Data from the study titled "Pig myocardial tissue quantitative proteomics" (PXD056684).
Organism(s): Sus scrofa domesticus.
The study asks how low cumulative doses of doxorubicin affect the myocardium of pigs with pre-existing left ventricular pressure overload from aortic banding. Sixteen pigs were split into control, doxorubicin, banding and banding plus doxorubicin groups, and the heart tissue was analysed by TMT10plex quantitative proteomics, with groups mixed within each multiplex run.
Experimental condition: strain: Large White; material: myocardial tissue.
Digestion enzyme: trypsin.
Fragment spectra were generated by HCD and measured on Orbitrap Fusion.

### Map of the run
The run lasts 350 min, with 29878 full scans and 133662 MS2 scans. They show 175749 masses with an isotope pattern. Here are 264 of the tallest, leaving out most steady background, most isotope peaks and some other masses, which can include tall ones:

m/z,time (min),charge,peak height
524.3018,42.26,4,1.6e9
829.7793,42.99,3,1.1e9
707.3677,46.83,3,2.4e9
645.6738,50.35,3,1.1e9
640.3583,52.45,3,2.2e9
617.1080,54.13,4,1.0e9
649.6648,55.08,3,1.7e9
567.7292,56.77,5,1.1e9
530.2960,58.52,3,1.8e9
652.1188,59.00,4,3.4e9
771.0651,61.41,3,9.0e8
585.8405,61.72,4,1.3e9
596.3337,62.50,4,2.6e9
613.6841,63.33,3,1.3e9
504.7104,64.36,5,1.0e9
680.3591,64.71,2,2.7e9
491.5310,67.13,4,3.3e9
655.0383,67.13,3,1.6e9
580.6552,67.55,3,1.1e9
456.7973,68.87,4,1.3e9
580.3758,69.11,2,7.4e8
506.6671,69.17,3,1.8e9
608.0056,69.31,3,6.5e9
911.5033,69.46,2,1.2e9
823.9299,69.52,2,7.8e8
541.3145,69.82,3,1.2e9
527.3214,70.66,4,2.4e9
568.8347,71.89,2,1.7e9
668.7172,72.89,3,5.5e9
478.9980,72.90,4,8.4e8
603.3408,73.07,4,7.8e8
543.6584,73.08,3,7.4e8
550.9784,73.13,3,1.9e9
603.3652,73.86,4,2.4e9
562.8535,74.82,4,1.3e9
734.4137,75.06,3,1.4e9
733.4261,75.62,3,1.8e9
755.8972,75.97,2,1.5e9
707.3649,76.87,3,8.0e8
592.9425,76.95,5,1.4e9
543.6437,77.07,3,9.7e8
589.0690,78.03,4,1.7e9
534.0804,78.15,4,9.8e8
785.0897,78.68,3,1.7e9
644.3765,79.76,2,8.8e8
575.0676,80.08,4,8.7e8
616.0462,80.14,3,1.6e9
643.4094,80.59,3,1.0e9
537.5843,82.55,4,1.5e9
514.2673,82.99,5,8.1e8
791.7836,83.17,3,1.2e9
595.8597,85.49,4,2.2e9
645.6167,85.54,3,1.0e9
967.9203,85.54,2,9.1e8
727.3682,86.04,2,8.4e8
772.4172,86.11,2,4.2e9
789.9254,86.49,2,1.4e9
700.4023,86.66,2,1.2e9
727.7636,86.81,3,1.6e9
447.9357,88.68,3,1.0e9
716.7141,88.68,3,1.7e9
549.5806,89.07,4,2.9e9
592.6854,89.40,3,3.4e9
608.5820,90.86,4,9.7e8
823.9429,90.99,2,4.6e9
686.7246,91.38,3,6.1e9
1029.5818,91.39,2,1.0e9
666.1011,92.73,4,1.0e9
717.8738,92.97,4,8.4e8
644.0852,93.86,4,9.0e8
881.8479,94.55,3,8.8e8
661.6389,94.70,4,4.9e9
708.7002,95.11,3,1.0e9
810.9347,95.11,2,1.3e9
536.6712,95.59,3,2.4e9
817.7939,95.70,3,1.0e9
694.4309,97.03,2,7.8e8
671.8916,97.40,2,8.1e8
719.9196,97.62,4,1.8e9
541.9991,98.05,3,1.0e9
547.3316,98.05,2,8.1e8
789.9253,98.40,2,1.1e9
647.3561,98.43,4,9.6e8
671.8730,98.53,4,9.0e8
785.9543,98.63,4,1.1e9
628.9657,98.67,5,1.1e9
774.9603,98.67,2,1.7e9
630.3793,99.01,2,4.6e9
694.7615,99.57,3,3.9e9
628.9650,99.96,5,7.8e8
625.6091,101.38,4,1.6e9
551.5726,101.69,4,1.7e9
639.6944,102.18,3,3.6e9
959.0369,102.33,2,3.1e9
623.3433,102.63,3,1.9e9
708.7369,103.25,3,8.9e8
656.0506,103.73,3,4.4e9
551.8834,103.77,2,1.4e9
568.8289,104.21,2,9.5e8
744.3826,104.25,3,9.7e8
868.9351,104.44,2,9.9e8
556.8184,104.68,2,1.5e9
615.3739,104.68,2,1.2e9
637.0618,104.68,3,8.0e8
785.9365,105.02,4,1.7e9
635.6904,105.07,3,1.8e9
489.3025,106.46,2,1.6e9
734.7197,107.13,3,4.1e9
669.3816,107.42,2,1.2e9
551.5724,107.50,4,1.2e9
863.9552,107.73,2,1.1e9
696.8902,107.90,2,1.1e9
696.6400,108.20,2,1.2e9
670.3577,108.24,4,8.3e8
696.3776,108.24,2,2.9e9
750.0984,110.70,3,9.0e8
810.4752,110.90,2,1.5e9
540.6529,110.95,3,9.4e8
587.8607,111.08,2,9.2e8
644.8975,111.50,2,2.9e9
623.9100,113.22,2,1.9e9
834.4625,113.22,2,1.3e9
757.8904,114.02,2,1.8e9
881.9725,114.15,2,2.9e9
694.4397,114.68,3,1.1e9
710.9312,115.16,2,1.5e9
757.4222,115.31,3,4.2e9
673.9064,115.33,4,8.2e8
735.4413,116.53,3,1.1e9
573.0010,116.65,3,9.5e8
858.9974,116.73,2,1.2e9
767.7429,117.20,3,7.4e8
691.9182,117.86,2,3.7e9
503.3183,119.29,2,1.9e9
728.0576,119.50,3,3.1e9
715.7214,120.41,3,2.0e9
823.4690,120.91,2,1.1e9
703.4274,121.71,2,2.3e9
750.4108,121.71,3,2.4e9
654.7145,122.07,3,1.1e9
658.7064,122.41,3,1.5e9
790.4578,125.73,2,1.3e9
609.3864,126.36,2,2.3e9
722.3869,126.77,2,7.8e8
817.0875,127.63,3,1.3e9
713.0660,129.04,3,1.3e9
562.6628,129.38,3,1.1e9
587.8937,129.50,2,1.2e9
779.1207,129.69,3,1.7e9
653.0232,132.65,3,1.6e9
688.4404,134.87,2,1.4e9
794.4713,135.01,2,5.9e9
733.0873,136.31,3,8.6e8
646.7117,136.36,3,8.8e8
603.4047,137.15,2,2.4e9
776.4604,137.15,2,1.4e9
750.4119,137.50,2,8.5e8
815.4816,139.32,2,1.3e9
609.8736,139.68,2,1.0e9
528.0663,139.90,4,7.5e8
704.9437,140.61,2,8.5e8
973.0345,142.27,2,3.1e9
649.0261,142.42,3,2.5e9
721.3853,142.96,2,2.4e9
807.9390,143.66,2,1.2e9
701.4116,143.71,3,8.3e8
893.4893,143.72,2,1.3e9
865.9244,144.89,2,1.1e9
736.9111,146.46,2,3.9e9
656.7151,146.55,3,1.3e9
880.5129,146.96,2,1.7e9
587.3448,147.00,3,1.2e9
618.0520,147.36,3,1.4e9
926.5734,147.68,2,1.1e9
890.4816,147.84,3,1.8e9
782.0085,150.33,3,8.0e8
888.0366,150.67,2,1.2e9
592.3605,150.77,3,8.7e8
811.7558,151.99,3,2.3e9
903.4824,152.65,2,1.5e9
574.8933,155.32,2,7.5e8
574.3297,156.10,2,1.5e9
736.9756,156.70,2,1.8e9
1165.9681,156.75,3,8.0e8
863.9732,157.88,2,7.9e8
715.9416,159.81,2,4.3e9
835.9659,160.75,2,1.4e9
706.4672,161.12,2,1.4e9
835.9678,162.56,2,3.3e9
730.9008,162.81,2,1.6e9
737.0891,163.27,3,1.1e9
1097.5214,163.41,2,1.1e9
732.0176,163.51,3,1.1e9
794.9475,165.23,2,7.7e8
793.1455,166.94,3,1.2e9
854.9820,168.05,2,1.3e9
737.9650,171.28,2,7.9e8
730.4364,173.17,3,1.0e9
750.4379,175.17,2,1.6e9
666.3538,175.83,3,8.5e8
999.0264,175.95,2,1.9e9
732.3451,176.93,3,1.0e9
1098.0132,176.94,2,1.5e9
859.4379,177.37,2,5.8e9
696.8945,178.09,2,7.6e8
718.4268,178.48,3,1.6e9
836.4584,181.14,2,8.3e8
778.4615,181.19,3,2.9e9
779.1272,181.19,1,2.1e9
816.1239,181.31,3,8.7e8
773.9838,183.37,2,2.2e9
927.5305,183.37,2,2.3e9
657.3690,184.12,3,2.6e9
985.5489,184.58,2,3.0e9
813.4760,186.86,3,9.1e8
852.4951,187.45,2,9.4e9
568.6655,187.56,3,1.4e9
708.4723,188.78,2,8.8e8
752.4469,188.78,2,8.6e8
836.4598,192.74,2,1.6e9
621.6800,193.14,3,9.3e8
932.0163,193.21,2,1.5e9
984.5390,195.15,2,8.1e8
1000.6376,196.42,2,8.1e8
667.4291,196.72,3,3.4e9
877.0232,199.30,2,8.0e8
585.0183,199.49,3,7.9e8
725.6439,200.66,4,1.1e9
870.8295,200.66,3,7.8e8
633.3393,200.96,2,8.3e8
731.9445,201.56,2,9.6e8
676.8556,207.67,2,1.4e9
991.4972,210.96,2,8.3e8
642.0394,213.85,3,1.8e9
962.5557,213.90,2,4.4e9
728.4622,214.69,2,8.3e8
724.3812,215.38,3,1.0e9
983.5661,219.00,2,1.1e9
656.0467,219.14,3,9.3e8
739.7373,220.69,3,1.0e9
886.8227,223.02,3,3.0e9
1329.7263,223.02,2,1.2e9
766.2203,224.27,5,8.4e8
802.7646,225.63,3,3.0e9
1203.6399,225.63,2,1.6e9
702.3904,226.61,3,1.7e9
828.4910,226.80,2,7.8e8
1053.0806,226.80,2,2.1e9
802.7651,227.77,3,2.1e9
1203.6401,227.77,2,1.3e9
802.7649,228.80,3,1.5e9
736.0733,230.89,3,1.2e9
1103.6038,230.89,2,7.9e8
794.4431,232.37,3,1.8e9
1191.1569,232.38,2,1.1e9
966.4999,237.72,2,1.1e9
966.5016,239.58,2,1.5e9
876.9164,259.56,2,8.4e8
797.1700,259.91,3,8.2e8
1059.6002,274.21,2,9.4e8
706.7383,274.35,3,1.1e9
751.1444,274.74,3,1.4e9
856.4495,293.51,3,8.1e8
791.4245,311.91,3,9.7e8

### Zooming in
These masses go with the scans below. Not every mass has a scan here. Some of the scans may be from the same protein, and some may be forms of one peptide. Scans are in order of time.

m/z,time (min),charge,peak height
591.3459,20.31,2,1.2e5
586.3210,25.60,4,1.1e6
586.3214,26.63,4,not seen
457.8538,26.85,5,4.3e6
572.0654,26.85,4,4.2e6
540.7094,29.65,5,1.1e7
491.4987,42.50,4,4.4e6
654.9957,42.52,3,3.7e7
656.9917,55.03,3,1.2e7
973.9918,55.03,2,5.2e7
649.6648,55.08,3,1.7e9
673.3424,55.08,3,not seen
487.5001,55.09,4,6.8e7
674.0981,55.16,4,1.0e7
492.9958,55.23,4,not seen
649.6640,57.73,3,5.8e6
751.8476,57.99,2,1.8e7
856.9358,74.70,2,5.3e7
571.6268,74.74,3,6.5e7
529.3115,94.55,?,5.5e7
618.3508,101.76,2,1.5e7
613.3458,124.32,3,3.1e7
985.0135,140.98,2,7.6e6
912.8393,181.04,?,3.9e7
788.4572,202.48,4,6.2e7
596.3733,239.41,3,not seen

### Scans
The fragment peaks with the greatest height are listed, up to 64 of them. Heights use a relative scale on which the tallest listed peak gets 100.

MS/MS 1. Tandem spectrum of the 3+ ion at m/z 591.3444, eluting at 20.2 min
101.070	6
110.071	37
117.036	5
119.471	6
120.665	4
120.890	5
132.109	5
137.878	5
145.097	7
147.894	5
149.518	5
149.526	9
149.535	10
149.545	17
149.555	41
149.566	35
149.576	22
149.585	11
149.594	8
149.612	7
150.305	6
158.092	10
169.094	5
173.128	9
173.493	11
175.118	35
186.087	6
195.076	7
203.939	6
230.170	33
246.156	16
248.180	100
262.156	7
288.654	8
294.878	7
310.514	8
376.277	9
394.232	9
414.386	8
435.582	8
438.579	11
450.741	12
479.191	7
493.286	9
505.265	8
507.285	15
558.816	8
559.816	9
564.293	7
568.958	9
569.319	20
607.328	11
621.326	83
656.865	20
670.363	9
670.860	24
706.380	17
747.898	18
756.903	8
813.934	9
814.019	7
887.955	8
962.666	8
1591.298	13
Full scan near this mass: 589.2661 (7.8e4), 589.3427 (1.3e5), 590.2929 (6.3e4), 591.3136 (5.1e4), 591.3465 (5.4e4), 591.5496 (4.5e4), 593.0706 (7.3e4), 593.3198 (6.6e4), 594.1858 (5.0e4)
Assignment: no peptide assigned

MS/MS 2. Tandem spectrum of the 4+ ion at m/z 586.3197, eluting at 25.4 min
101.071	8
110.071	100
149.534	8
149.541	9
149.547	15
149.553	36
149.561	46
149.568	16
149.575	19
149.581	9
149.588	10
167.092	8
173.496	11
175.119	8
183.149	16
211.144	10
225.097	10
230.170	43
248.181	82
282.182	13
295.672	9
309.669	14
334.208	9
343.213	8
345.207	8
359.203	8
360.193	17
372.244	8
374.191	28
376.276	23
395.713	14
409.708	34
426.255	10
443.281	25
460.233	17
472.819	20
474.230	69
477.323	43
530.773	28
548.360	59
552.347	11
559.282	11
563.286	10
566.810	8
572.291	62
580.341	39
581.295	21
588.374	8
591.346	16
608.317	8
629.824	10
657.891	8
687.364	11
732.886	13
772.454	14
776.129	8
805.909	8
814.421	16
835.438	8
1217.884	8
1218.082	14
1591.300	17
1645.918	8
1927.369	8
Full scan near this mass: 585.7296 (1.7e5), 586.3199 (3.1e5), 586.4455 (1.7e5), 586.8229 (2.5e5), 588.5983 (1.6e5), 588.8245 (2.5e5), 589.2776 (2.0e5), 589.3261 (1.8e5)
Assignment: [TMT6plex]-GHH[Carbamidomethyl]EAELTPLAQSHATK[TMT6plex] - low / [TMT6plex]-GH[Carbamidomethyl]HEAELTPLAQSHATK[TMT6plex] - very low
The peaks do not settle the modification site.
Source protein: Myoglobin (MB, P02189), if the peptide is right
Marked peaks under the best match: 101.071 -> Q immonium | 110.071 -> H immonium | 183.149 -> internal-PL-CO | 211.144 -> internal-PL | 225.097 -> internal-SH | 230.170 -> cleaved tag | 282.182 -> internal-PLA | 309.669 -> b3++ | 334.208 -> y4-H2O++ | 343.213 -> y4++ | 374.191 -> b4++ | 376.276 -> y1 | 409.708 -> b5++ | 474.230 -> b6++ | 477.323 -> y2 | 530.773 -> b7++ | 548.360 -> y3 | 572.291 -> b8-H2O++ | 581.295 -> b8++ | 591.346 -> y9++ | 629.824 -> b9++ | 772.454 -> y5

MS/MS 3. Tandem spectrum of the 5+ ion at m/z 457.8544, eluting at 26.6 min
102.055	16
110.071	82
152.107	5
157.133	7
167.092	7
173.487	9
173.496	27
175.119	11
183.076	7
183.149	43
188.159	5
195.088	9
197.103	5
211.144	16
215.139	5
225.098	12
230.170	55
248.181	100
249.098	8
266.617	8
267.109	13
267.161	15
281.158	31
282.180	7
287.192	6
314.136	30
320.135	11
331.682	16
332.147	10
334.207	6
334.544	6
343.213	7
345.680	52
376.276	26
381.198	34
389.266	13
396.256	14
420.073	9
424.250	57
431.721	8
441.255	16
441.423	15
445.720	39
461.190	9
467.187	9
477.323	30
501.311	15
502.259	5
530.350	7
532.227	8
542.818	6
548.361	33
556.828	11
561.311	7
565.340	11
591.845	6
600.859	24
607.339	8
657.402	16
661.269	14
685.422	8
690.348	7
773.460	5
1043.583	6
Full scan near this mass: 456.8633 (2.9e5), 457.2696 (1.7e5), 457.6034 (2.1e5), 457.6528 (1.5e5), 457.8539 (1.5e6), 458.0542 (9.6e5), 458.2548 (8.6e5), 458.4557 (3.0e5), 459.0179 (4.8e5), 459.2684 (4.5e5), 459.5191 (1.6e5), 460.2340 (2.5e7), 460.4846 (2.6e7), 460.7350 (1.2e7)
Assignment: [TMT6plex]-GHHEAELTPLAQSHATK[TMT6plex] - high
Source protein: Myoglobin (MB, P02189)
Marked peaks: 102.055 -> E immonium | 110.071 -> H immonium | 183.149 -> internal-PL-CO | 197.103 -> internal-SH-CO | 211.144 -> internal-PL | 215.139 -> internal-LT | 225.098 -> internal-SH | 230.170 -> cleaved tag | 249.098 -> internal-HE-H2O | 267.109 -> internal-HE | 281.158 -> b3++ | 282.180 -> internal-PLA | 287.192 -> b1 | 334.207 -> y4-H2O++ | 343.213 -> y4++ | 345.680 -> b4++ | 376.276 -> y1 | 381.198 -> b5++ | 396.256 -> a2 | 424.250 -> b2 | 445.720 -> b6++ | 467.187 -> internal-HEAE | 477.323 -> y2 | 502.259 -> b7++ | 530.350 -> y3-H2O | 542.818 -> y8++ | 548.361 -> y3 | 561.311 -> b3 | 685.422 -> y4 | 690.348 -> b4

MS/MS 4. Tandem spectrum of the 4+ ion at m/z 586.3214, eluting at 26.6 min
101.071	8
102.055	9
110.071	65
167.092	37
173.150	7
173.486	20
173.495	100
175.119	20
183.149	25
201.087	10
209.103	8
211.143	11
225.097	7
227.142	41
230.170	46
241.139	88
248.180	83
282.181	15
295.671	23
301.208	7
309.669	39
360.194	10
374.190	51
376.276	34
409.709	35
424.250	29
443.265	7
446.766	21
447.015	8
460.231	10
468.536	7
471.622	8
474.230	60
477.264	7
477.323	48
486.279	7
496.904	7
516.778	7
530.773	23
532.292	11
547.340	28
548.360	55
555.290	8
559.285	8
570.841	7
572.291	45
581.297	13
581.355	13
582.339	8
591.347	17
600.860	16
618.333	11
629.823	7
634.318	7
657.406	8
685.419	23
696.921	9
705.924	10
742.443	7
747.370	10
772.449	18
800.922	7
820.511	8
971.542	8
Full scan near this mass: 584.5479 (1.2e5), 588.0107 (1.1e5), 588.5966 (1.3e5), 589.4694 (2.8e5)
Compared with scan 3, the neutral mass is about 57.02 Da heavier. The peaks in common include scan 3's b2, y1, y2, y3 and y4. Shifted by that mass, divided by the ion's charge: that scan's b3 to 618.333, b3++ to 309.669, b4 to 747.370, b4++ to 374.190, b5++ to 409.709.
Assignment: [TMT6plex]-GHH[Carbamidomethyl]EAELTPLAQSHATK[TMT6plex] - medium / [TMT6plex]-GH[Carbamidomethyl]HEAELTPLAQSHATK[TMT6plex] - very low
The peaks do not settle the modification site.
Source protein: Myoglobin (MB, P02189), if the peptide is right
Marked peaks under the best match: 101.071 -> Q immonium | 102.055 -> E immonium | 110.071 -> H immonium | 183.149 -> internal-PL-CO | 201.087 -> internal-EA | 209.103 -> internal-HA | 211.143 -> internal-PL | 225.097 -> internal-SH | 230.170 -> cleaved tag | 282.181 -> internal-PLA | 309.669 -> b3++ | 374.190 -> b4++ | 376.276 -> y1 | 409.709 -> b5++ | 424.250 -> b2 | 474.230 -> b6++ | 477.323 -> y2 | 486.279 -> y7++ | 530.773 -> b7++ | 548.360 -> y3 | 572.291 -> b8-H2O++ | 581.297 -> b8++ | 582.339 -> y9-H2O++ | 591.347 -> y9++ | 618.333 -> b3 | 629.823 -> b9++ | 685.419 -> y4 | 747.370 -> b4 | 772.449 -> y5 | 971.542 -> y7

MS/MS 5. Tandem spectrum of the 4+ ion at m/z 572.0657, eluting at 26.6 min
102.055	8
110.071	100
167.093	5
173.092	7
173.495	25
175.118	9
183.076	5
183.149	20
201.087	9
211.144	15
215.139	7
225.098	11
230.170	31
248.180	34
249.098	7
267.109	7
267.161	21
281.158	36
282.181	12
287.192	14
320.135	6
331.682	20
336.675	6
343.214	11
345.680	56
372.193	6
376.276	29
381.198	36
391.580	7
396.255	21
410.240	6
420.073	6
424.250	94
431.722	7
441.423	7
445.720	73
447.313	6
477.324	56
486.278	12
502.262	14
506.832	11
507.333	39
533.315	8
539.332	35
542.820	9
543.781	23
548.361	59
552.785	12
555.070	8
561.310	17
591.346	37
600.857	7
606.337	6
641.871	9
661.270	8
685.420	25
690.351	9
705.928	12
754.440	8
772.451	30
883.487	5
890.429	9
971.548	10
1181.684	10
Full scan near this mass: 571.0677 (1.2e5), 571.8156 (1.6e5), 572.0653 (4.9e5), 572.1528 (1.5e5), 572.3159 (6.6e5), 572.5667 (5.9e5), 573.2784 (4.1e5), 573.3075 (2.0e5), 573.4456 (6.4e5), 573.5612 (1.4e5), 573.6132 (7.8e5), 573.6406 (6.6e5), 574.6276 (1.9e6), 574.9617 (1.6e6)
The same neutral mass as scan 3, in a different charge state and at about the same time. The peaks in common include that scan's b6++, b7++, y1, y2, y3, y4, y4++ and y8++.
Assignment: [TMT6plex]-GHHEAELTPLAQSHATK[TMT6plex] - high
Source protein: Myoglobin (MB, P02189)
Marked peaks: 102.055 -> E immonium | 110.071 -> H immonium | 173.092 -> internal-AT | 183.076 -> internal-EA-H2O | 183.149 -> internal-PL-CO | 201.087 -> internal-EA | 211.144 -> internal-PL | 215.139 -> internal-LT | 225.098 -> internal-SH | 230.170 -> cleaved tag | 249.098 -> internal-HE-H2O | 267.109 -> internal-HE | 281.158 -> b3++ | 282.181 -> internal-PLA | 287.192 -> b1 | 336.675 -> b4-H2O++ | 343.214 -> y4++ | 345.680 -> b4++ | 372.193 -> b5-H2O++ | 376.276 -> y1 | 381.198 -> b5++ | 396.255 -> a2 | 410.240 -> internal-PLAQ | 424.250 -> b2 | 445.720 -> b6++ | 477.324 -> y2 | 486.278 -> y7++ | 502.262 -> b7++ | 533.315 -> a3 | 542.820 -> y8++ | 543.781 -> b8-H2O++ | 548.361 -> y3 | 552.785 -> b8++ | 561.310 -> b3 | 591.346 -> y9++ | 641.871 -> y10++ | 685.420 -> y4 | 690.351 -> b4 | 754.440 -> y5-H2O | 772.451 -> y5 | 883.487 -> y6-NH3 | 890.429 -> b6 | 971.548 -> y7 | 1181.684 -> y9

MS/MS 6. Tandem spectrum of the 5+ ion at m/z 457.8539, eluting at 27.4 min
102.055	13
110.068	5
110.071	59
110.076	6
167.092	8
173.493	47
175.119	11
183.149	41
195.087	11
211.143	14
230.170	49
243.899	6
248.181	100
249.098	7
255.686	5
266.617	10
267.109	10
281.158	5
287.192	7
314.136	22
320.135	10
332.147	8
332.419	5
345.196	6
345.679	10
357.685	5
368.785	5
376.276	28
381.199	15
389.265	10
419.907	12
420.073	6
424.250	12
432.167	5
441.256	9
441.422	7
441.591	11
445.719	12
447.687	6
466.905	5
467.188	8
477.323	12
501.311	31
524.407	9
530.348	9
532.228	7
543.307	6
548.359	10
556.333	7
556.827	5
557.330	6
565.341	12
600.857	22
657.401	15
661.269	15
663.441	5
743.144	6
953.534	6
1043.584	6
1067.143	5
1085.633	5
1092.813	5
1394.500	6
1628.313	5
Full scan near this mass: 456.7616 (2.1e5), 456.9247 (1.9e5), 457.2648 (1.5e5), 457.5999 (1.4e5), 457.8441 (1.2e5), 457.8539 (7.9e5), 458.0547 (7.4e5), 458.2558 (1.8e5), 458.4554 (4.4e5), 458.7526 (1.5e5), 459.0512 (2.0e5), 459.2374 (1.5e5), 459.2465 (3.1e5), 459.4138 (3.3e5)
Same neutral mass as scan 5, in a different charge state. Recurring here: scan 5's b2, b3++, b4++, b5++, b6++, y1, y2 and y3.
Assignment: [TMT6plex]-GHHEAELTPLAQSHATK[TMT6plex] - high
Source protein: Myoglobin (MB, P02189)
Marked peaks: 102.055 -> E immonium | 110.071 -> H immonium | 230.170 -> cleaved tag | 281.158 -> b3++ | 287.192 -> b1 | 345.679 -> b4++ | 376.276 -> y1 | 381.199 -> b5++ | 424.250 -> b2 | 445.719 -> b6++ | 467.188 -> internal-HEAE | 477.323 -> y2 | 530.348 -> y3-H2O | 548.359 -> y3 | 953.534 -> y7-H2O

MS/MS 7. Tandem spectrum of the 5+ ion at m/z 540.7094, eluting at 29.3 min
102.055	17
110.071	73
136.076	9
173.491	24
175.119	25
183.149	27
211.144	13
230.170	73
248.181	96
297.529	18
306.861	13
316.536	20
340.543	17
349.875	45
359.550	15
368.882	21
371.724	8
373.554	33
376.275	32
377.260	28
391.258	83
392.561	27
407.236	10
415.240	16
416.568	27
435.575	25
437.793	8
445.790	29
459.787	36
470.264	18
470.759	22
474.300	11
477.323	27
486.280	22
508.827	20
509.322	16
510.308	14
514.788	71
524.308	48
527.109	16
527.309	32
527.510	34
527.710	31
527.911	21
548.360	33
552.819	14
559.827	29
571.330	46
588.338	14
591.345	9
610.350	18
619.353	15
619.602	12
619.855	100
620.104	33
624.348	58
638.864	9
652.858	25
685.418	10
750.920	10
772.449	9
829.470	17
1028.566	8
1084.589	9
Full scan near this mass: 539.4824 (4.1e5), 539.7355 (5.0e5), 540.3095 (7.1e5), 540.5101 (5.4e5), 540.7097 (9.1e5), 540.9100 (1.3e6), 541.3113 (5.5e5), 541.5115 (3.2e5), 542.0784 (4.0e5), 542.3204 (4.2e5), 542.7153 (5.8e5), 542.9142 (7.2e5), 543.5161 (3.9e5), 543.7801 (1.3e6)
Compared with scan 3, the neutral mass is about 414.27 Da heavier. Recurring here: scan 3's y1, y2 and y3.
Assignment: [TMT6plex]-K[TMT6plex]GHHEAELTPLAQSH[Carbamidomethyl]ATK[TMT6plex] - medium
Source protein: Myoglobin (MB, P02189), if the peptide is right
Marked peaks: 102.055 -> E immonium | 110.071 -> H immonium | 183.149 -> internal-PL-CO | 211.144 -> internal-PL | 230.170 -> cleaved tag | 306.861 -> b4+++ | 349.875 -> b5+++ | 371.724 -> y4++ | 373.554 -> b6+++ | 376.275 -> y1 | 391.258 -> b3++ | 415.240 -> y5++ | 416.568 -> b7+++ | 459.787 -> b4++ | 470.264 -> y6-H2O++ | 470.759 -> y6-NH3++ | 477.323 -> y2 | 514.788 -> y7++ | 524.308 -> b5++ | 548.360 -> y3 | 559.827 -> b6++ | 571.330 -> y8++ | 619.855 -> y9++ | 624.348 -> b7++ | 829.470 -> y5 | 1028.566 -> y7

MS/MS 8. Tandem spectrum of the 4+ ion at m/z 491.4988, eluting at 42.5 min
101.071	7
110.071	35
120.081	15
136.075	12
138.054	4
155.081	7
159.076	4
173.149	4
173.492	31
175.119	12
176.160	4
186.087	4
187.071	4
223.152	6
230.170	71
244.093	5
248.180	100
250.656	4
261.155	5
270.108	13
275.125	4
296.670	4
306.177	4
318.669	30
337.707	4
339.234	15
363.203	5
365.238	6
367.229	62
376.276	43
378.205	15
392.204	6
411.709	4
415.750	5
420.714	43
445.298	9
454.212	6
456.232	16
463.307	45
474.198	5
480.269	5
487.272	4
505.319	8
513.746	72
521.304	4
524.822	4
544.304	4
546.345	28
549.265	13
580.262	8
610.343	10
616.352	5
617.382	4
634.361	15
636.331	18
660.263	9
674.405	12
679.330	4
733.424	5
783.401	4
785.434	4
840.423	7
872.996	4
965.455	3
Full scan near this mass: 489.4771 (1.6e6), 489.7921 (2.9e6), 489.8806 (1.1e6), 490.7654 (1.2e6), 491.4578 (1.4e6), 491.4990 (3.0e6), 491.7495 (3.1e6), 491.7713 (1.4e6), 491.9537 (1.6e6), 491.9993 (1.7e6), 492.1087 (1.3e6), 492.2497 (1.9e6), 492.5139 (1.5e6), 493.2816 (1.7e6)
Assignment: [TMT6plex]-HPGDFGADAQGAM[Oxidation]SK[TMT6plex] - high
Source protein: Myoglobin (MB, P02189)
Marked peaks: 101.071 -> Q immonium | 110.071 -> H immonium | 120.081 -> F immonium | 155.081 -> internal-PG | 159.076 -> internal-AD-CO | 186.087 -> internal-QG | 187.071 -> internal-AD | 223.152 -> y2-H2O++ | 230.170 -> cleaved tag | 244.093 -> internal-GAD | 261.155 -> b3++ | 270.108 -> internal-PGD | 296.670 -> y3-H2O++ | 318.669 -> b4++ | 339.234 -> a1 | 367.229 -> b1 | 376.276 -> y1 | 392.204 -> b5++ | 411.709 -> b6-H2O++ | 420.714 -> b6++ | 445.298 -> y2-H2O | 456.232 -> b7++ | 463.307 -> y2 | 474.198 -> internal-PGDFG | 513.746 -> b8++ | 521.304 -> b3 | 546.345 -> y3-CH4SO | 549.265 -> b9++ | 610.343 -> y3 | 617.382 -> y4-CH4SO | 636.331 -> b4 | 674.405 -> y5-CH4SO | 783.401 -> b5 | 840.423 -> b6

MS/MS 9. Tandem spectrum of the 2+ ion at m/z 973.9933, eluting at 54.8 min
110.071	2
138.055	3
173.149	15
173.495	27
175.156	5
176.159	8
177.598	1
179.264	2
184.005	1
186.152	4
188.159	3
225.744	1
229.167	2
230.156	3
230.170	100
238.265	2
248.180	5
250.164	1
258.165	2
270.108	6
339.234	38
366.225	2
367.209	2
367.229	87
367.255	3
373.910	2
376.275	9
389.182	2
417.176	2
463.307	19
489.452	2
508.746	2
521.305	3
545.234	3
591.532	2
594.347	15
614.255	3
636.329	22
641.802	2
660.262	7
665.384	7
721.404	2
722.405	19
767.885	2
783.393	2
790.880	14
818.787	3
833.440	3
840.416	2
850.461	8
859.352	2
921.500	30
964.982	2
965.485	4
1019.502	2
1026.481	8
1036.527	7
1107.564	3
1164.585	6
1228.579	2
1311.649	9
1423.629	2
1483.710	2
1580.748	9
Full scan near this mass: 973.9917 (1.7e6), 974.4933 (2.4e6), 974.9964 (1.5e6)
Compared with scan 8, this peptide measures about 15.99 Da lighter. The peaks in common include that scan's b1, b3, b4, b5, b6, y1 and y2. Shifted by that mass: that scan's y3 to 594.347.
Assignment: [TMT6plex]-HPGDFGADAQGAMSK[TMT6plex] - high
Source protein: Myoglobin (MB, P02189)
Marked peaks: 110.071 -> H immonium | 230.170 -> cleaved tag | 270.108 -> internal-PGD | 339.234 -> a1 | 367.229 -> b1 | 376.275 -> y1 | 417.176 -> internal-PGDF | 463.307 -> y2 | 521.305 -> b3 | 545.234 -> internal-PGDFGA | 594.347 -> y3 | 636.329 -> b4 | 641.802 -> b11++ | 665.384 -> y4 | 722.405 -> y5 | 783.393 -> b5 | 790.880 -> y14++ | 833.440 -> y6-NH3 | 840.416 -> b6 | 850.461 -> y6 | 921.500 -> y7 | 964.982 -> prec-H2O++ | 965.485 -> prec-NH3++ | 1019.502 -> y8-NH3 | 1026.481 -> b8 | 1036.527 -> y8 | 1107.564 -> y9 | 1164.585 -> y10 | 1311.649 -> y11 | 1483.710 -> y13 | 1580.748 -> y14

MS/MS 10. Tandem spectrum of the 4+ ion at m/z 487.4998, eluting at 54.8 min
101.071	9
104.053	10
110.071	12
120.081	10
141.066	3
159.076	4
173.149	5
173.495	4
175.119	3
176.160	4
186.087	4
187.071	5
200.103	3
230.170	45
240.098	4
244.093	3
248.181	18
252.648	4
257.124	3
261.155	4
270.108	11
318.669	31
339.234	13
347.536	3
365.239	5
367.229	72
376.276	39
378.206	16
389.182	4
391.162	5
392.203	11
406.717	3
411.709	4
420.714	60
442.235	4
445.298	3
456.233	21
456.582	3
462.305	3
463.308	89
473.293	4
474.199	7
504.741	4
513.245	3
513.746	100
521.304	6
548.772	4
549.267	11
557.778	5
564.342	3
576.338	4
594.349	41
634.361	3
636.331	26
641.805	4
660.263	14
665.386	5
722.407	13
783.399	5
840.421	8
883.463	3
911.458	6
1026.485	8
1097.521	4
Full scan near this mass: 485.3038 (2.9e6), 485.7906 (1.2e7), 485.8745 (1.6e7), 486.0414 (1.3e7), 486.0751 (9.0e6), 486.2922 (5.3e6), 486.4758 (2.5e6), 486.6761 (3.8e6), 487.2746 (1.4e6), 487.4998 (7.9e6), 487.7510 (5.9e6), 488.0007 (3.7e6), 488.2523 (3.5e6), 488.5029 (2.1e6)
Same neutral mass as scan 9, at another charge and at about the same time. Recurring here: that scan's b6, b8, b11++, y1, y2, y3, y4 and y5.
Assignment: [TMT6plex]-HPGDFGADAQGAMSK[TMT6plex] - high
Source protein: Myoglobin (MB, P02189)
Marked peaks: 101.071 -> Q immonium | 104.053 -> M immonium | 110.071 -> H immonium | 120.081 -> F immonium | 159.076 -> internal-AD-CO | 186.087 -> internal-QG | 187.071 -> internal-AD | 200.103 -> internal-AQ | 230.170 -> cleaved tag | 244.093 -> internal-GAD | 257.124 -> internal-AQG | 261.155 -> b3++ | 270.108 -> internal-PGD | 318.669 -> b4++ | 339.234 -> a1 | 367.229 -> b1 | 376.276 -> y1 | 391.162 -> internal-DFGA | 392.203 -> b5++ | 411.709 -> b6-H2O++ | 420.714 -> b6++ | 445.298 -> y2-H2O | 456.233 -> b7++ | 463.308 -> y2 | 474.199 -> internal-PGDFG | 504.741 -> b8-H2O++ | 513.746 -> b8++ | 521.304 -> b3 | 549.267 -> b9++ | 576.338 -> y3-H2O | 594.349 -> y3 | 636.331 -> b4 | 641.805 -> b11++ | 665.386 -> y4 | 722.407 -> y5 | 783.399 -> b5 | 840.421 -> b6 | 883.463 -> a7 | 911.458 -> b7 | 1026.485 -> b8 | 1097.521 -> b9

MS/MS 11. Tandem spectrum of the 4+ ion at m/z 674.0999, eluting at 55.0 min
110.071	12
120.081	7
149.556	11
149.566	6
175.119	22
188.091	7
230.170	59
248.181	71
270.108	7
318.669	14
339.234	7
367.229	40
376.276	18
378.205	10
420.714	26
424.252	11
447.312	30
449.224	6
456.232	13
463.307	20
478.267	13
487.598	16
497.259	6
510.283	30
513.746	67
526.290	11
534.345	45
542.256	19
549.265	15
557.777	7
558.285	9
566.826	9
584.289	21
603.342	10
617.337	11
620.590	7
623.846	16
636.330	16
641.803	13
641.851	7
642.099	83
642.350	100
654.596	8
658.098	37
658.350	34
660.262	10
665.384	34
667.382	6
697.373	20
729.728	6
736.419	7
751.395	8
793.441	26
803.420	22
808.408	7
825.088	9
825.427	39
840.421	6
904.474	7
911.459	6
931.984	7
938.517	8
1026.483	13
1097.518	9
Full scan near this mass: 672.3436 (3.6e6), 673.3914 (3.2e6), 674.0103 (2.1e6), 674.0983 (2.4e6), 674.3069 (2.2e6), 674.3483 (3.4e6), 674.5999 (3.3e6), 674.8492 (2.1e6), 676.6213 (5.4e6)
Assignment: [TMT6plex]-HPGDFGADAQGAM[Oxidation]SK[TMT6plex]ALELFR as its M+1 isotope - medium
Source protein: Myoglobin (MB, P02189), if the peptide is right
Marked peaks: 110.071 -> H immonium | 120.081 -> F immonium | 175.119 -> y1 | 230.170 -> cleaved tag | 270.108 -> internal-PGD | 318.669 -> b4++ | 339.234 -> a1 | 367.229 -> b1 | 420.714 -> b6++ | 456.232 -> b7++ | 513.746 -> b8++ | 549.265 -> b9++ | 636.330 -> b4 | 641.803 -> b11++ | 840.421 -> b6 | 911.459 -> b7 | 1026.483 -> b8 | 1097.518 -> b9

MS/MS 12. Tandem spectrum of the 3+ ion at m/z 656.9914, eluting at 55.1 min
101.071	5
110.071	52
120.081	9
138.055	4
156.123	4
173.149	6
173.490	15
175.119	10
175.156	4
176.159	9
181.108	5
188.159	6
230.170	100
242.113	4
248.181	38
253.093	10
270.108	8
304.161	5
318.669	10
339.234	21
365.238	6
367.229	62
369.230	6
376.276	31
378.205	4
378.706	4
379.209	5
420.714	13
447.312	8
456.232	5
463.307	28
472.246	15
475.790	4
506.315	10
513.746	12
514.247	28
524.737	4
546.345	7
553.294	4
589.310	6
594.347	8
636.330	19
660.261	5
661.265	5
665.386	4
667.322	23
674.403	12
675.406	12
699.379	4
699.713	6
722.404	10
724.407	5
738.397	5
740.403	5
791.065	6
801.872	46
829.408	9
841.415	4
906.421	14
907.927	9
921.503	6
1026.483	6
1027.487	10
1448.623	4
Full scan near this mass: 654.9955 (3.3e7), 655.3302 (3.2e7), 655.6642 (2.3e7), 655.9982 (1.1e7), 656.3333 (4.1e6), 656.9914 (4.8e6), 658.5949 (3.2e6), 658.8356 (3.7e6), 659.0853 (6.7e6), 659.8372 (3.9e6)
Compared with scan 9, the neutral mass is about 21.98 Da heavier. Shared peaks include that scan's b1, b4, y1, y2, y3, y4, y5 and y7. Moved by the same mass, divided by the ion's charge: scan 9's y14++ to 801.872.
Assignment: [TMT6plex]-HPGDFGADAQGAMSK[TMT6plex] + a sodium ion in place of a proton (+21.982 Da) (site open) - fairly high
Source protein: Myoglobin (MB, P02189)
Marked peaks: 101.071 -> Q immonium | 110.071 -> H immonium | 120.081 -> F immonium | 230.170 -> cleaved tag | 270.108 -> internal-PGD | 318.669 -> b4++ | 339.234 -> a1 | 367.229 -> b1 | 376.276 -> y1 | 420.714 -> b6++ | 456.232 -> b7++ | 463.307 -> y2 | 524.737 -> b8++ | 594.347 -> y3 | 636.330 -> b4 | 665.386 -> y4 | 667.322 -> y11++ | 722.404 -> y5 | 801.872 -> y14++ | 921.503 -> y7

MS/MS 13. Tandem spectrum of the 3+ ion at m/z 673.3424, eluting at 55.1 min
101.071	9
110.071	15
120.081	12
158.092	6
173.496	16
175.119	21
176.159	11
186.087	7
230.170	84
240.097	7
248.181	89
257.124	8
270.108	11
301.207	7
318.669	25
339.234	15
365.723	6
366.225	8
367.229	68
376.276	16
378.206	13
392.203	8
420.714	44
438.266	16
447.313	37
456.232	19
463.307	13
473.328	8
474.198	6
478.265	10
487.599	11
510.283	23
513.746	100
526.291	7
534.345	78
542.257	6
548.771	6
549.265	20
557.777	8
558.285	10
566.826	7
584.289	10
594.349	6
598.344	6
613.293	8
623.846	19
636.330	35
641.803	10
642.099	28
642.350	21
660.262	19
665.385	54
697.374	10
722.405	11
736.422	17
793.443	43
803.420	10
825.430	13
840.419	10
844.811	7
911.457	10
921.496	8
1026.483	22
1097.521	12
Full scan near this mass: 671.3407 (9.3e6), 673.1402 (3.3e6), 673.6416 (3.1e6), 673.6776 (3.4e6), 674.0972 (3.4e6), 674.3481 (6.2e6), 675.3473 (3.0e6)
Against scan 9, this peptide measures about 71.03 Da heavier. Shared peaks include scan 9's b1, b4, b6, b8 and b11++. Shifted by that mass: that scan's y1 to 447.313 (y2 here), y2 to 534.345 (y3 here), y3 to 665.385 (y4 here), y4 to 736.422 (y5 here), y5 to 793.443 (y6 here).
Assignment: [TMT6plex]-HPGDFGADAQGAMSK[TMT6plex]A - high
Source protein: Myoglobin (MB, P02189)
Marked peaks: 101.071 -> Q immonium | 110.071 -> H immonium | 120.081 -> F immonium | 158.092 -> internal-QG-CO | 186.087 -> internal-QG | 230.170 -> cleaved tag | 257.124 -> internal-AQG | 270.108 -> internal-PGD | 318.669 -> b4++ | 339.234 -> a1 | 367.229 -> b1 | 392.203 -> b5++ | 420.714 -> b6++ | 447.313 -> y2 | 456.232 -> b7++ | 474.198 -> internal-PGDFG | 513.746 -> b8++ | 534.345 -> y3 | 549.265 -> b9++ | 613.293 -> b10++ | 636.330 -> b4 | 641.803 -> b11++ | 665.385 -> y4 | 736.422 -> y5 | 793.443 -> y6 | 840.419 -> b6 | 911.457 -> b7 | 921.496 -> y7 | 1026.483 -> b8 | 1097.521 -> b9

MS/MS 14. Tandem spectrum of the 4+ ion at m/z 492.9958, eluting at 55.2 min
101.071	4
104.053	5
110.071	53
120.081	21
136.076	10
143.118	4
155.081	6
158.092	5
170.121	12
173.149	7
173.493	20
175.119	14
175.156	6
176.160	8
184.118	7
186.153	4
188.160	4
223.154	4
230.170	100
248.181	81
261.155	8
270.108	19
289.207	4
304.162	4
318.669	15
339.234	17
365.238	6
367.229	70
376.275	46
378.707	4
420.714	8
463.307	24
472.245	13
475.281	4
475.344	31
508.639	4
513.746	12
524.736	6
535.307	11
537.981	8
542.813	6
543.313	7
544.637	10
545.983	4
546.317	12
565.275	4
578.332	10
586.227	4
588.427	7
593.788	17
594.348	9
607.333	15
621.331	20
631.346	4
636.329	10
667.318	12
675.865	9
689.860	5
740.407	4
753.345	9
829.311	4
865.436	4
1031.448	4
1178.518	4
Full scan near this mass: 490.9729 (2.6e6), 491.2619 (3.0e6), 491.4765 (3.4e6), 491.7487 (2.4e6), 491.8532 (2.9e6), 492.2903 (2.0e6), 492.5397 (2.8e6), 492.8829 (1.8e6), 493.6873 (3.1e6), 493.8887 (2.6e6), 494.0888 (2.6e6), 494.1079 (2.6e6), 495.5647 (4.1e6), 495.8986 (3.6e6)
Same neutral mass as scan 12, at another charge and at about the same time. Shared peaks include scan 12's b4, b4++, b6++, b8++, y1, y2, y3 and y11++.
Assignment: [TMT6plex]-HPGDFGADAQGAMSK[TMT6plex] with a sodium ion in place of a proton (+21.982 Da); the site is not settled - fairly high
Source protein: Myoglobin (MB, P02189)
Marked peaks: 101.071 -> Q immonium | 104.053 -> M immonium | 110.071 -> H immonium | 120.081 -> F immonium | 184.118 -> b1++ | 223.154 -> y2-H2O++ | 230.170 -> cleaved tag | 261.155 -> b3++ | 270.108 -> internal-PGD | 318.669 -> b4++ | 339.234 -> a1 | 367.229 -> b1 | 376.275 -> y1 | 420.714 -> b6++ | 463.307 -> y2 | 524.736 -> b8++ | 565.275 -> y9++ | 593.788 -> y10++ | 594.348 -> y3 | 636.329 -> b4 | 667.318 -> y11++ | 753.345 -> y13++

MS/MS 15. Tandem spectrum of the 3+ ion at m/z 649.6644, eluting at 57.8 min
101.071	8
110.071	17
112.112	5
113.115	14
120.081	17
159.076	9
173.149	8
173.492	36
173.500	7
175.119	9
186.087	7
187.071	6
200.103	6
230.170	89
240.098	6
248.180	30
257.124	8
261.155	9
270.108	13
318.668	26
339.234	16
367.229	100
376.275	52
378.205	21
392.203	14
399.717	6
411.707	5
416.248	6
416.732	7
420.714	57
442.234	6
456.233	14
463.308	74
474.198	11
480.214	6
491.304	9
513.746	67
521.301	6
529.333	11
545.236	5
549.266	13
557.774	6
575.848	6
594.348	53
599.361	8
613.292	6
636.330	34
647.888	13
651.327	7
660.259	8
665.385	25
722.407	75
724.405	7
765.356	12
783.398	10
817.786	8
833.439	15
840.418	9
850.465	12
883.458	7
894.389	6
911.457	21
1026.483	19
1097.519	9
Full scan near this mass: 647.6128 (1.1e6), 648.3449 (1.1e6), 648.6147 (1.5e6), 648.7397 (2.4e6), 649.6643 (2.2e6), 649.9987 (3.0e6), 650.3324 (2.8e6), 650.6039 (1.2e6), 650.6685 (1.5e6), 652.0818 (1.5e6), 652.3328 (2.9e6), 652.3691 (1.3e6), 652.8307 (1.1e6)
The same neutral mass as scan 9, at another charge, but 3 min later. The peaks in common include that scan's b6, b8, y1, y2, y3, y4, y5 and y6.
Assignment: [TMT6plex]-HPGDFGADAQGAMSK[TMT6plex] - high
Source protein: Myoglobin (MB, P02189)
Marked peaks: 101.071 -> Q immonium | 110.071 -> H immonium | 120.081 -> F immonium | 159.076 -> internal-AD-CO | 186.087 -> internal-QG | 187.071 -> internal-AD | 200.103 -> internal-AQ | 230.170 -> cleaved tag | 257.124 -> internal-AQG | 261.155 -> b3++ | 270.108 -> internal-PGD | 318.668 -> b4++ | 339.234 -> a1 | 367.229 -> b1 | 376.275 -> y1 | 392.203 -> b5++ | 411.707 -> b6-H2O++ | 416.732 -> y6-H2O++ | 420.714 -> b6++ | 456.233 -> b7++ | 463.308 -> y2 | 474.198 -> internal-PGDFG | 513.746 -> b8++ | 521.301 -> b3 | 545.236 -> internal-PGDFGA | 549.266 -> b9++ | 594.348 -> y3 | 613.292 -> b10++ | 636.330 -> b4 | 665.385 -> y4 | 722.407 -> y5 | 783.398 -> b5 | 833.439 -> y6-NH3 | 840.418 -> b6 | 850.465 -> y6 | 883.458 -> a7 | 911.457 -> b7 | 1026.483 -> b8 | 1097.519 -> b9

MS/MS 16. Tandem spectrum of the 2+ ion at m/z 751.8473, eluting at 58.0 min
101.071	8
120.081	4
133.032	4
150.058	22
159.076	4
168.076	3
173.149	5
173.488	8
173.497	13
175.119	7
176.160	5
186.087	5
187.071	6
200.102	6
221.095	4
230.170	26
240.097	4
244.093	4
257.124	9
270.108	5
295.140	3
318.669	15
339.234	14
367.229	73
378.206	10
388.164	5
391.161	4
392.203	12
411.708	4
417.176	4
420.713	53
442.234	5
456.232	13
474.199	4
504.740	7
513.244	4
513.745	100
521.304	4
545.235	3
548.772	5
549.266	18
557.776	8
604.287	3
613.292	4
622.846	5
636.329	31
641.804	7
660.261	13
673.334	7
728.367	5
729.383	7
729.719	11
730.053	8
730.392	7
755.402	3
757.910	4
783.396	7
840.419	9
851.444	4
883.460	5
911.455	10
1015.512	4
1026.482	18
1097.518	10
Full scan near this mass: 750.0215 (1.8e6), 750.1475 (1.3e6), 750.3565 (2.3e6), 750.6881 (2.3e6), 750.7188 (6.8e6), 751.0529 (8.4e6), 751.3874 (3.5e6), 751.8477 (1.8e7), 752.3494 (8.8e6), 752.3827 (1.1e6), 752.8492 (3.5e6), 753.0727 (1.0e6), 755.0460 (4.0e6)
Compared with scan 10, the neutral mass is about 444.29 Da lighter. Recurring here: that scan's b6++, b7, b7++, b8, b8++, b9, b9++ and b11++. Shifted by that mass: scan 10's y3 to 150.058 (y1 here), y4 to 221.095 (y2 here).
Assignment: [TMT6plex]-HPGDFGADAQGAM - high
Source protein: Myoglobin (MB, P02189)
Marked peaks: 101.071 -> Q immonium | 120.081 -> F immonium | 150.058 -> y1 | 159.076 -> internal-AD-CO | 186.087 -> internal-QG | 187.071 -> internal-AD | 200.102 -> internal-AQ | 221.095 -> y2 | 230.170 -> cleaved tag | 244.093 -> internal-GAD | 257.124 -> internal-AQG | 270.108 -> internal-PGD | 339.234 -> a1 | 367.229 -> b1 | 388.164 -> y4-H2O | 391.161 -> internal-DFGA | 411.708 -> b6-H2O++ | 417.176 -> internal-PGDF | 420.713 -> b6++ | 456.232 -> b7++ | 474.199 -> internal-PGDFG | 504.740 -> b8-H2O++ | 513.745 -> b8++ | 521.304 -> b3 | 545.235 -> internal-PGDFGA | 549.266 -> b9++ | 604.287 -> b10-H2O++ | 613.292 -> b10++ | 636.329 -> b4 | 641.804 -> b11++ | 755.402 -> a5 | 783.396 -> b5 | 840.419 -> b6 | 883.460 -> a7 | 911.455 -> b7 | 1026.482 -> b8 | 1097.518 -> b9

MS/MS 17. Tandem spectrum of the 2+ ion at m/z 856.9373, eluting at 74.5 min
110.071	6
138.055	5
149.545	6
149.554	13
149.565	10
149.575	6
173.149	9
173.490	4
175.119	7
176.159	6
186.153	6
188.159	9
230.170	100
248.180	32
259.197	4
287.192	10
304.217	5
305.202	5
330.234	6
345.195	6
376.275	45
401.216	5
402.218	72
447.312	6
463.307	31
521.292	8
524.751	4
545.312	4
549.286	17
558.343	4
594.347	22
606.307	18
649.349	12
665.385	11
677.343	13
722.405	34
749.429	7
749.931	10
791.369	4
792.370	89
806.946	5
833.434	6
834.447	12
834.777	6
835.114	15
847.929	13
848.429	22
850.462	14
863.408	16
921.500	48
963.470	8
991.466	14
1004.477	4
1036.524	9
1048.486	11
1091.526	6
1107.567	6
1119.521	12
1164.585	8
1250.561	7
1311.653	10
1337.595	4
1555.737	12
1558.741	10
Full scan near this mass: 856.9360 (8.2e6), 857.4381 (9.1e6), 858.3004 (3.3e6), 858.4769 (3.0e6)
Compared with scan 10, this peptide measures about 234.11 Da lighter. The peaks in common include scan 10's y1, y2, y3, y4 and y5. Shifted by that mass: that scan's b3 to 287.192 (b1 here), b4 to 402.218 (b2 here), b5 to 549.286 (b3 here), b6 to 606.307 (b4 here), b7 to 677.343 (b5 here).
Assignment: [TMT6plex]-GDFGADAQGAMSK[TMT6plex] - high
Source protein: Myoglobin (MB, P02189)
Marked peaks: 230.170 -> cleaved tag | 259.197 -> a1 | 287.192 -> b1 | 376.275 -> y1 | 402.218 -> b2 | 463.307 -> y2 | 521.292 -> a3 | 549.286 -> b3 | 594.347 -> y3 | 606.307 -> b4 | 649.349 -> a5 | 665.385 -> y4 | 677.343 -> b5 | 722.405 -> y5 | 792.370 -> b6 | 833.434 -> y6-NH3 | 847.929 -> prec-H2O++ | 848.429 -> prec-NH3++ | 850.462 -> y6 | 863.408 -> b7 | 921.500 -> y7 | 963.470 -> a8 | 991.466 -> b8 | 1036.524 -> y8 | 1048.486 -> b9 | 1091.526 -> a10 | 1107.567 -> y9 | 1119.521 -> b10 | 1164.585 -> y10 | 1250.561 -> b11 | 1311.653 -> y11 | 1337.595 -> b12

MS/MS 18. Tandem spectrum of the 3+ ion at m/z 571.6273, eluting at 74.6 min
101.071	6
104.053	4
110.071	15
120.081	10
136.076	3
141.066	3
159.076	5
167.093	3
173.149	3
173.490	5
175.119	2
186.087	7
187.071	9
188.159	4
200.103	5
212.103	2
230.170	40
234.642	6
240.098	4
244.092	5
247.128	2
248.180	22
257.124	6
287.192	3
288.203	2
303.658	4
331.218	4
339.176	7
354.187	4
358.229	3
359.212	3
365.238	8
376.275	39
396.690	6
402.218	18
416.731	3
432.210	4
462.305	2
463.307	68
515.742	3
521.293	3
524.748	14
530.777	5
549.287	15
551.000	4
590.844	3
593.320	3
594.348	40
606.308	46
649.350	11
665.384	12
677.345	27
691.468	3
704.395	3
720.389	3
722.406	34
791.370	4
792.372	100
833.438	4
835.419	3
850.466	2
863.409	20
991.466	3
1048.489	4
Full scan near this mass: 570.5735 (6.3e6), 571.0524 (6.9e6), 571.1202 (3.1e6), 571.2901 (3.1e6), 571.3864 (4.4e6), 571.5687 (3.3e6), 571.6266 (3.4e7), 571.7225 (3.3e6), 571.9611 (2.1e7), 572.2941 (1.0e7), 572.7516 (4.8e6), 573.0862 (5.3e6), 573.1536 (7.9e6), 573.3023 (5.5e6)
Same neutral mass as scan 17, in a different charge state and at about the same time. Recurring here: scan 17's b8, b9, y1, y2, y3, y4, y5 and y6.
Assignment: [TMT6plex]-GDFGADAQGAMSK[TMT6plex] - high
Source protein: Myoglobin (MB, P02189)
Marked peaks: 101.071 -> Q immonium | 104.053 -> M immonium | 120.081 -> F immonium | 159.076 -> internal-AD-CO | 186.087 -> internal-QG | 187.071 -> internal-AD | 200.103 -> internal-AQ | 230.170 -> cleaved tag | 244.092 -> internal-GAD | 257.124 -> internal-AQG | 287.192 -> b1 | 376.275 -> y1 | 402.218 -> b2 | 416.731 -> y6-H2O++ | 463.307 -> y2 | 521.293 -> a3 | 549.287 -> b3 | 594.348 -> y3 | 606.308 -> b4 | 649.350 -> a5 | 665.384 -> y4 | 677.345 -> b5 | 704.395 -> y5-H2O | 722.406 -> y5 | 792.372 -> b6 | 833.438 -> y6-NH3 | 835.419 -> a7 | 850.466 -> y6 | 863.409 -> b7 | 991.466 -> b8 | 1048.489 -> b9

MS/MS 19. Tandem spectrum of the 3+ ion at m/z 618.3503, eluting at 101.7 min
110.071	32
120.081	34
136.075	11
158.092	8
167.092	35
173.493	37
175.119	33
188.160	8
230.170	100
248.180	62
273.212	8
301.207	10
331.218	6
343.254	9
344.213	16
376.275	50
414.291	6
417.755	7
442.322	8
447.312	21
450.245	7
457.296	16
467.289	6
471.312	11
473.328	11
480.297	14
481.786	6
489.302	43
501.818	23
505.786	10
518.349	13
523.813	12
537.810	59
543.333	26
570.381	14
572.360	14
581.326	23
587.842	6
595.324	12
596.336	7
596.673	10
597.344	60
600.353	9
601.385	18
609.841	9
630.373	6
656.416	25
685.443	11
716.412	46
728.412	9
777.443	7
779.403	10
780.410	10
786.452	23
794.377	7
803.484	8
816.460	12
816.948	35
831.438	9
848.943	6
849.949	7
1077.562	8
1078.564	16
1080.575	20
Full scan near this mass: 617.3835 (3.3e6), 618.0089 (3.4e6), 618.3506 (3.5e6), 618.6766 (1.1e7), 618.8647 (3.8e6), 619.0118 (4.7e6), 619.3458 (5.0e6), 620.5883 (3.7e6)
Assignment: [TMT6plex]-ALELFRNDM[Oxidation]AAK[TMT6plex] - high
Source protein: Myoglobin (MB, P02189)
Marked peaks: 120.081 -> F immonium | 230.170 -> cleaved tag | 273.212 -> a1 | 301.207 -> b1 | 376.275 -> y1 | 414.291 -> b2 | 447.312 -> y2 | 480.297 -> b6++ | 518.349 -> y3 | 543.333 -> b3 | 601.385 -> y4-CH4SO | 656.416 -> b4 | 716.412 -> y5-CH4SO | 780.410 -> y5 | 803.484 -> b5

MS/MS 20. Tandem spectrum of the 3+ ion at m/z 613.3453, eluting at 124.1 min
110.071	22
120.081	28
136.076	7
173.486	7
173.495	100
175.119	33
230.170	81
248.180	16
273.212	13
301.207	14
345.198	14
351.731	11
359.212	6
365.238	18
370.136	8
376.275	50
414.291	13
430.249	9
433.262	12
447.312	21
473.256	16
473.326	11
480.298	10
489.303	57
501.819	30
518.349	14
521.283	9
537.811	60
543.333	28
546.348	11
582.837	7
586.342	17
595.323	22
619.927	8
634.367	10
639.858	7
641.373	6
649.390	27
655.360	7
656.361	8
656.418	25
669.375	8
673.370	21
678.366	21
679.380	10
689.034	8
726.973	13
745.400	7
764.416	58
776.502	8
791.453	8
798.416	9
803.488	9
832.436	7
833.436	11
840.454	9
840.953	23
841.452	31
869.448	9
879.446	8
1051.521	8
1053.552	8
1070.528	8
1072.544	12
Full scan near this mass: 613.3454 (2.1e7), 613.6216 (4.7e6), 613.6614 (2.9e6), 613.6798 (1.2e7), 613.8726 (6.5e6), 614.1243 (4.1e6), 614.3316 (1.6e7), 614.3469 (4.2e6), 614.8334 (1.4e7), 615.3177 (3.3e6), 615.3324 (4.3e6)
Compared with scan 19, the neutral mass is about 15.02 Da lighter. Recurring here: that scan's b2, b3, b4, b5, b6++, y1, y2 and y3.
Assignment: [TMT6plex]-ALELFRN[Deamidated]DMAAK[TMT6plex] - high
Source protein: Myoglobin (MB, P02189)
Marked peaks: 120.081 -> F immonium | 230.170 -> cleaved tag | 273.212 -> a1 | 301.207 -> b1 | 376.275 -> y1 | 414.291 -> b2 | 447.312 -> y2 | 480.298 -> b6++ | 518.349 -> y3 | 537.811 -> b7++ | 543.333 -> b3 | 595.323 -> b8++ | 649.390 -> y4 | 656.418 -> b4 | 764.416 -> y5 | 803.488 -> b5 | 879.446 -> y6

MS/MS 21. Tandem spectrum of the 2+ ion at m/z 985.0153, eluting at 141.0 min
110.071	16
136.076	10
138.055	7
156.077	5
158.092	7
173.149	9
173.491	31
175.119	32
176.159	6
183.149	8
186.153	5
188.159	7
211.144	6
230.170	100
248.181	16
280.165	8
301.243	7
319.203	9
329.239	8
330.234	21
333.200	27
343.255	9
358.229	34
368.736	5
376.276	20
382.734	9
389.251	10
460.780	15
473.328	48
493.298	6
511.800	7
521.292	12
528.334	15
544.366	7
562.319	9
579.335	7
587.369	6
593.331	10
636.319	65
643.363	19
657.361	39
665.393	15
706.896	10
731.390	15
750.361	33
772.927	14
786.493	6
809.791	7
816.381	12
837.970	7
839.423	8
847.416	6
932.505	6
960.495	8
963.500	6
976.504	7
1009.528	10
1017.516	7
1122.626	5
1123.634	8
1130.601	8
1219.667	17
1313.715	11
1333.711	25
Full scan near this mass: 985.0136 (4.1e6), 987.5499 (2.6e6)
Assignment: [TMT6plex]-VTWDSSFC[Carbamidomethyl]AVNPK[TMT6plex] - fairly high
Source protein: Coronin (A0A4X1TZK1)
Marked peaks: 230.170 -> cleaved tag | 301.243 -> a1 | 329.239 -> b1 | 376.276 -> y1 | 473.328 -> y2 | 587.369 -> y3 | 731.390 -> b4 | 976.504 -> prec-NH3++
Another precursor seems to contribute: [TMT6plex]-QYNNPIGLYSAETLR (2+, m/z 984.52): 175.119 -> y1 | 389.251 -> y3 | 521.292 -> b2 | 839.423 -> y7 | 1009.528 -> y9 | 1219.667 -> y11 | 1333.711 -> y12

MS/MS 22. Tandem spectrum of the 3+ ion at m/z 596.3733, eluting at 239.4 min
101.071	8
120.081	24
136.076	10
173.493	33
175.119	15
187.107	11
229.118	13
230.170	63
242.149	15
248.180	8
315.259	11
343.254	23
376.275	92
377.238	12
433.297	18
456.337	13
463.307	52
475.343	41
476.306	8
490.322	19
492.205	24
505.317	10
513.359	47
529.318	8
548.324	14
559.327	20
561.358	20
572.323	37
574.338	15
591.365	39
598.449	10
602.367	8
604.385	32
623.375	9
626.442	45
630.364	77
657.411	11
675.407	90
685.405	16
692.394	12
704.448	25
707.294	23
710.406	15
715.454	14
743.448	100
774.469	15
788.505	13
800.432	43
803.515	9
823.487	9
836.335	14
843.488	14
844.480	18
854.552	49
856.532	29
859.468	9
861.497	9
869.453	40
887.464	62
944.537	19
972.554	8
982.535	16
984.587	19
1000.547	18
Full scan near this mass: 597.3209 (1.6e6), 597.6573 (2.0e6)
Assignment: [TMT6plex]-ISEAIIQVLQSK[TMT6plex] - high
Source protein: Myoglobin (MB, P02189)
Marked peaks: 101.071 -> Q immonium | 230.170 -> cleaved tag | 315.259 -> a1 | 343.254 -> b1 | 376.275 -> y1 | 463.307 -> y2 | 559.327 -> b3 | 574.338 -> y3-NH3 | 591.365 -> y3 | 602.367 -> a4 | 630.364 -> b4 | 704.448 -> y4 | 715.454 -> a5 | 743.448 -> b5 | 803.515 -> y5 | 856.532 -> b6 | 984.587 -> b7

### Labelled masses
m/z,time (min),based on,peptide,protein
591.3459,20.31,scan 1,unassigned,-
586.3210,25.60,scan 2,[TMT6plex]-GHH[Carbamidomethyl]EAELTPLAQSHATK[TMT6plex] (only a guess),"MB, if the peptide is right"
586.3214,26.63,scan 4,[TMT6plex]-GHH[Carbamidomethyl]EAELTPLAQSHATK[TMT6plex] (uncertain),"MB, if the peptide is right"
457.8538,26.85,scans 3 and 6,[TMT6plex]-GHHEAELTPLAQSHATK[TMT6plex],MB
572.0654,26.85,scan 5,[TMT6plex]-GHHEAELTPLAQSHATK[TMT6plex],MB
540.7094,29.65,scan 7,[TMT6plex]-K[TMT6plex]GHHEAELTPLAQSH[Carbamidomethyl]ATK[TMT6plex] (uncertain),"MB, if the peptide is right"
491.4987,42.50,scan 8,[TMT6plex]-HPGDFGADAQGAM[Oxidation]SK[TMT6plex],MB
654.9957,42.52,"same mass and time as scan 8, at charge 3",[TMT6plex]-HPGDFGADAQGAM[Oxidation]SK[TMT6plex],MB
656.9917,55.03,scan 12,[TMT6plex]-HPGDFGADAQGAMSK[TMT6plex] with a sodium ion in place of a proton (+21.982 Da) (unlocalised),MB
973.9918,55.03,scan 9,[TMT6plex]-HPGDFGADAQGAMSK[TMT6plex],MB
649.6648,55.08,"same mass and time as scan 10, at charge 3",[TMT6plex]-HPGDFGADAQGAMSK[TMT6plex],MB
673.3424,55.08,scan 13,[TMT6plex]-HPGDFGADAQGAMSK[TMT6plex]A,MB
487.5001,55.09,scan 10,[TMT6plex]-HPGDFGADAQGAMSK[TMT6plex],MB
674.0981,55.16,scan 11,[TMT6plex]-HPGDFGADAQGAM[Oxidation]SK[TMT6plex]ALELFR as its M+1 isotope (uncertain),"MB, if the peptide is right"
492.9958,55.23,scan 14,[TMT6plex]-HPGDFGADAQGAMSK[TMT6plex] with a sodium ion in place of a proton (+21.982 Da) (unlocalised),MB
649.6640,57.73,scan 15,[TMT6plex]-HPGDFGADAQGAMSK[TMT6plex],MB
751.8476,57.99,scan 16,[TMT6plex]-HPGDFGADAQGAM,MB
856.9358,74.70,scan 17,[TMT6plex]-GDFGADAQGAMSK[TMT6plex],MB
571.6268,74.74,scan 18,[TMT6plex]-GDFGADAQGAMSK[TMT6plex],MB
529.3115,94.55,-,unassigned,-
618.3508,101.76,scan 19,[TMT6plex]-ALELFRNDM[Oxidation]AAK[TMT6plex],MB
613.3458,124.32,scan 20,[TMT6plex]-ALELFRN[Deamidated]DMAAK[TMT6plex],MB
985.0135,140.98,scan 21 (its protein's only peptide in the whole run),[TMT6plex]-VTWDSSFC[Carbamidomethyl]AVNPK[TMT6plex],Coronin (A0A4X1TZK1) (rests on one peptide)
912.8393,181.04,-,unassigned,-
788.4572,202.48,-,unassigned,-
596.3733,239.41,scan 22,[TMT6plex]-ISEAIIQVLQSK[TMT6plex],MB

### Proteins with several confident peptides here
- Scans 3, 5, 6, 8, 9, 10, 12, 13, 14, 15, 16, 17, 18, 19, 20 and 22: 7 peptides of Myoglobin (MB, P02189). These scans cover residues 81-97 and 108-146 of its 154 residues. Scans 2, 4, 7 and 11 may belong here too.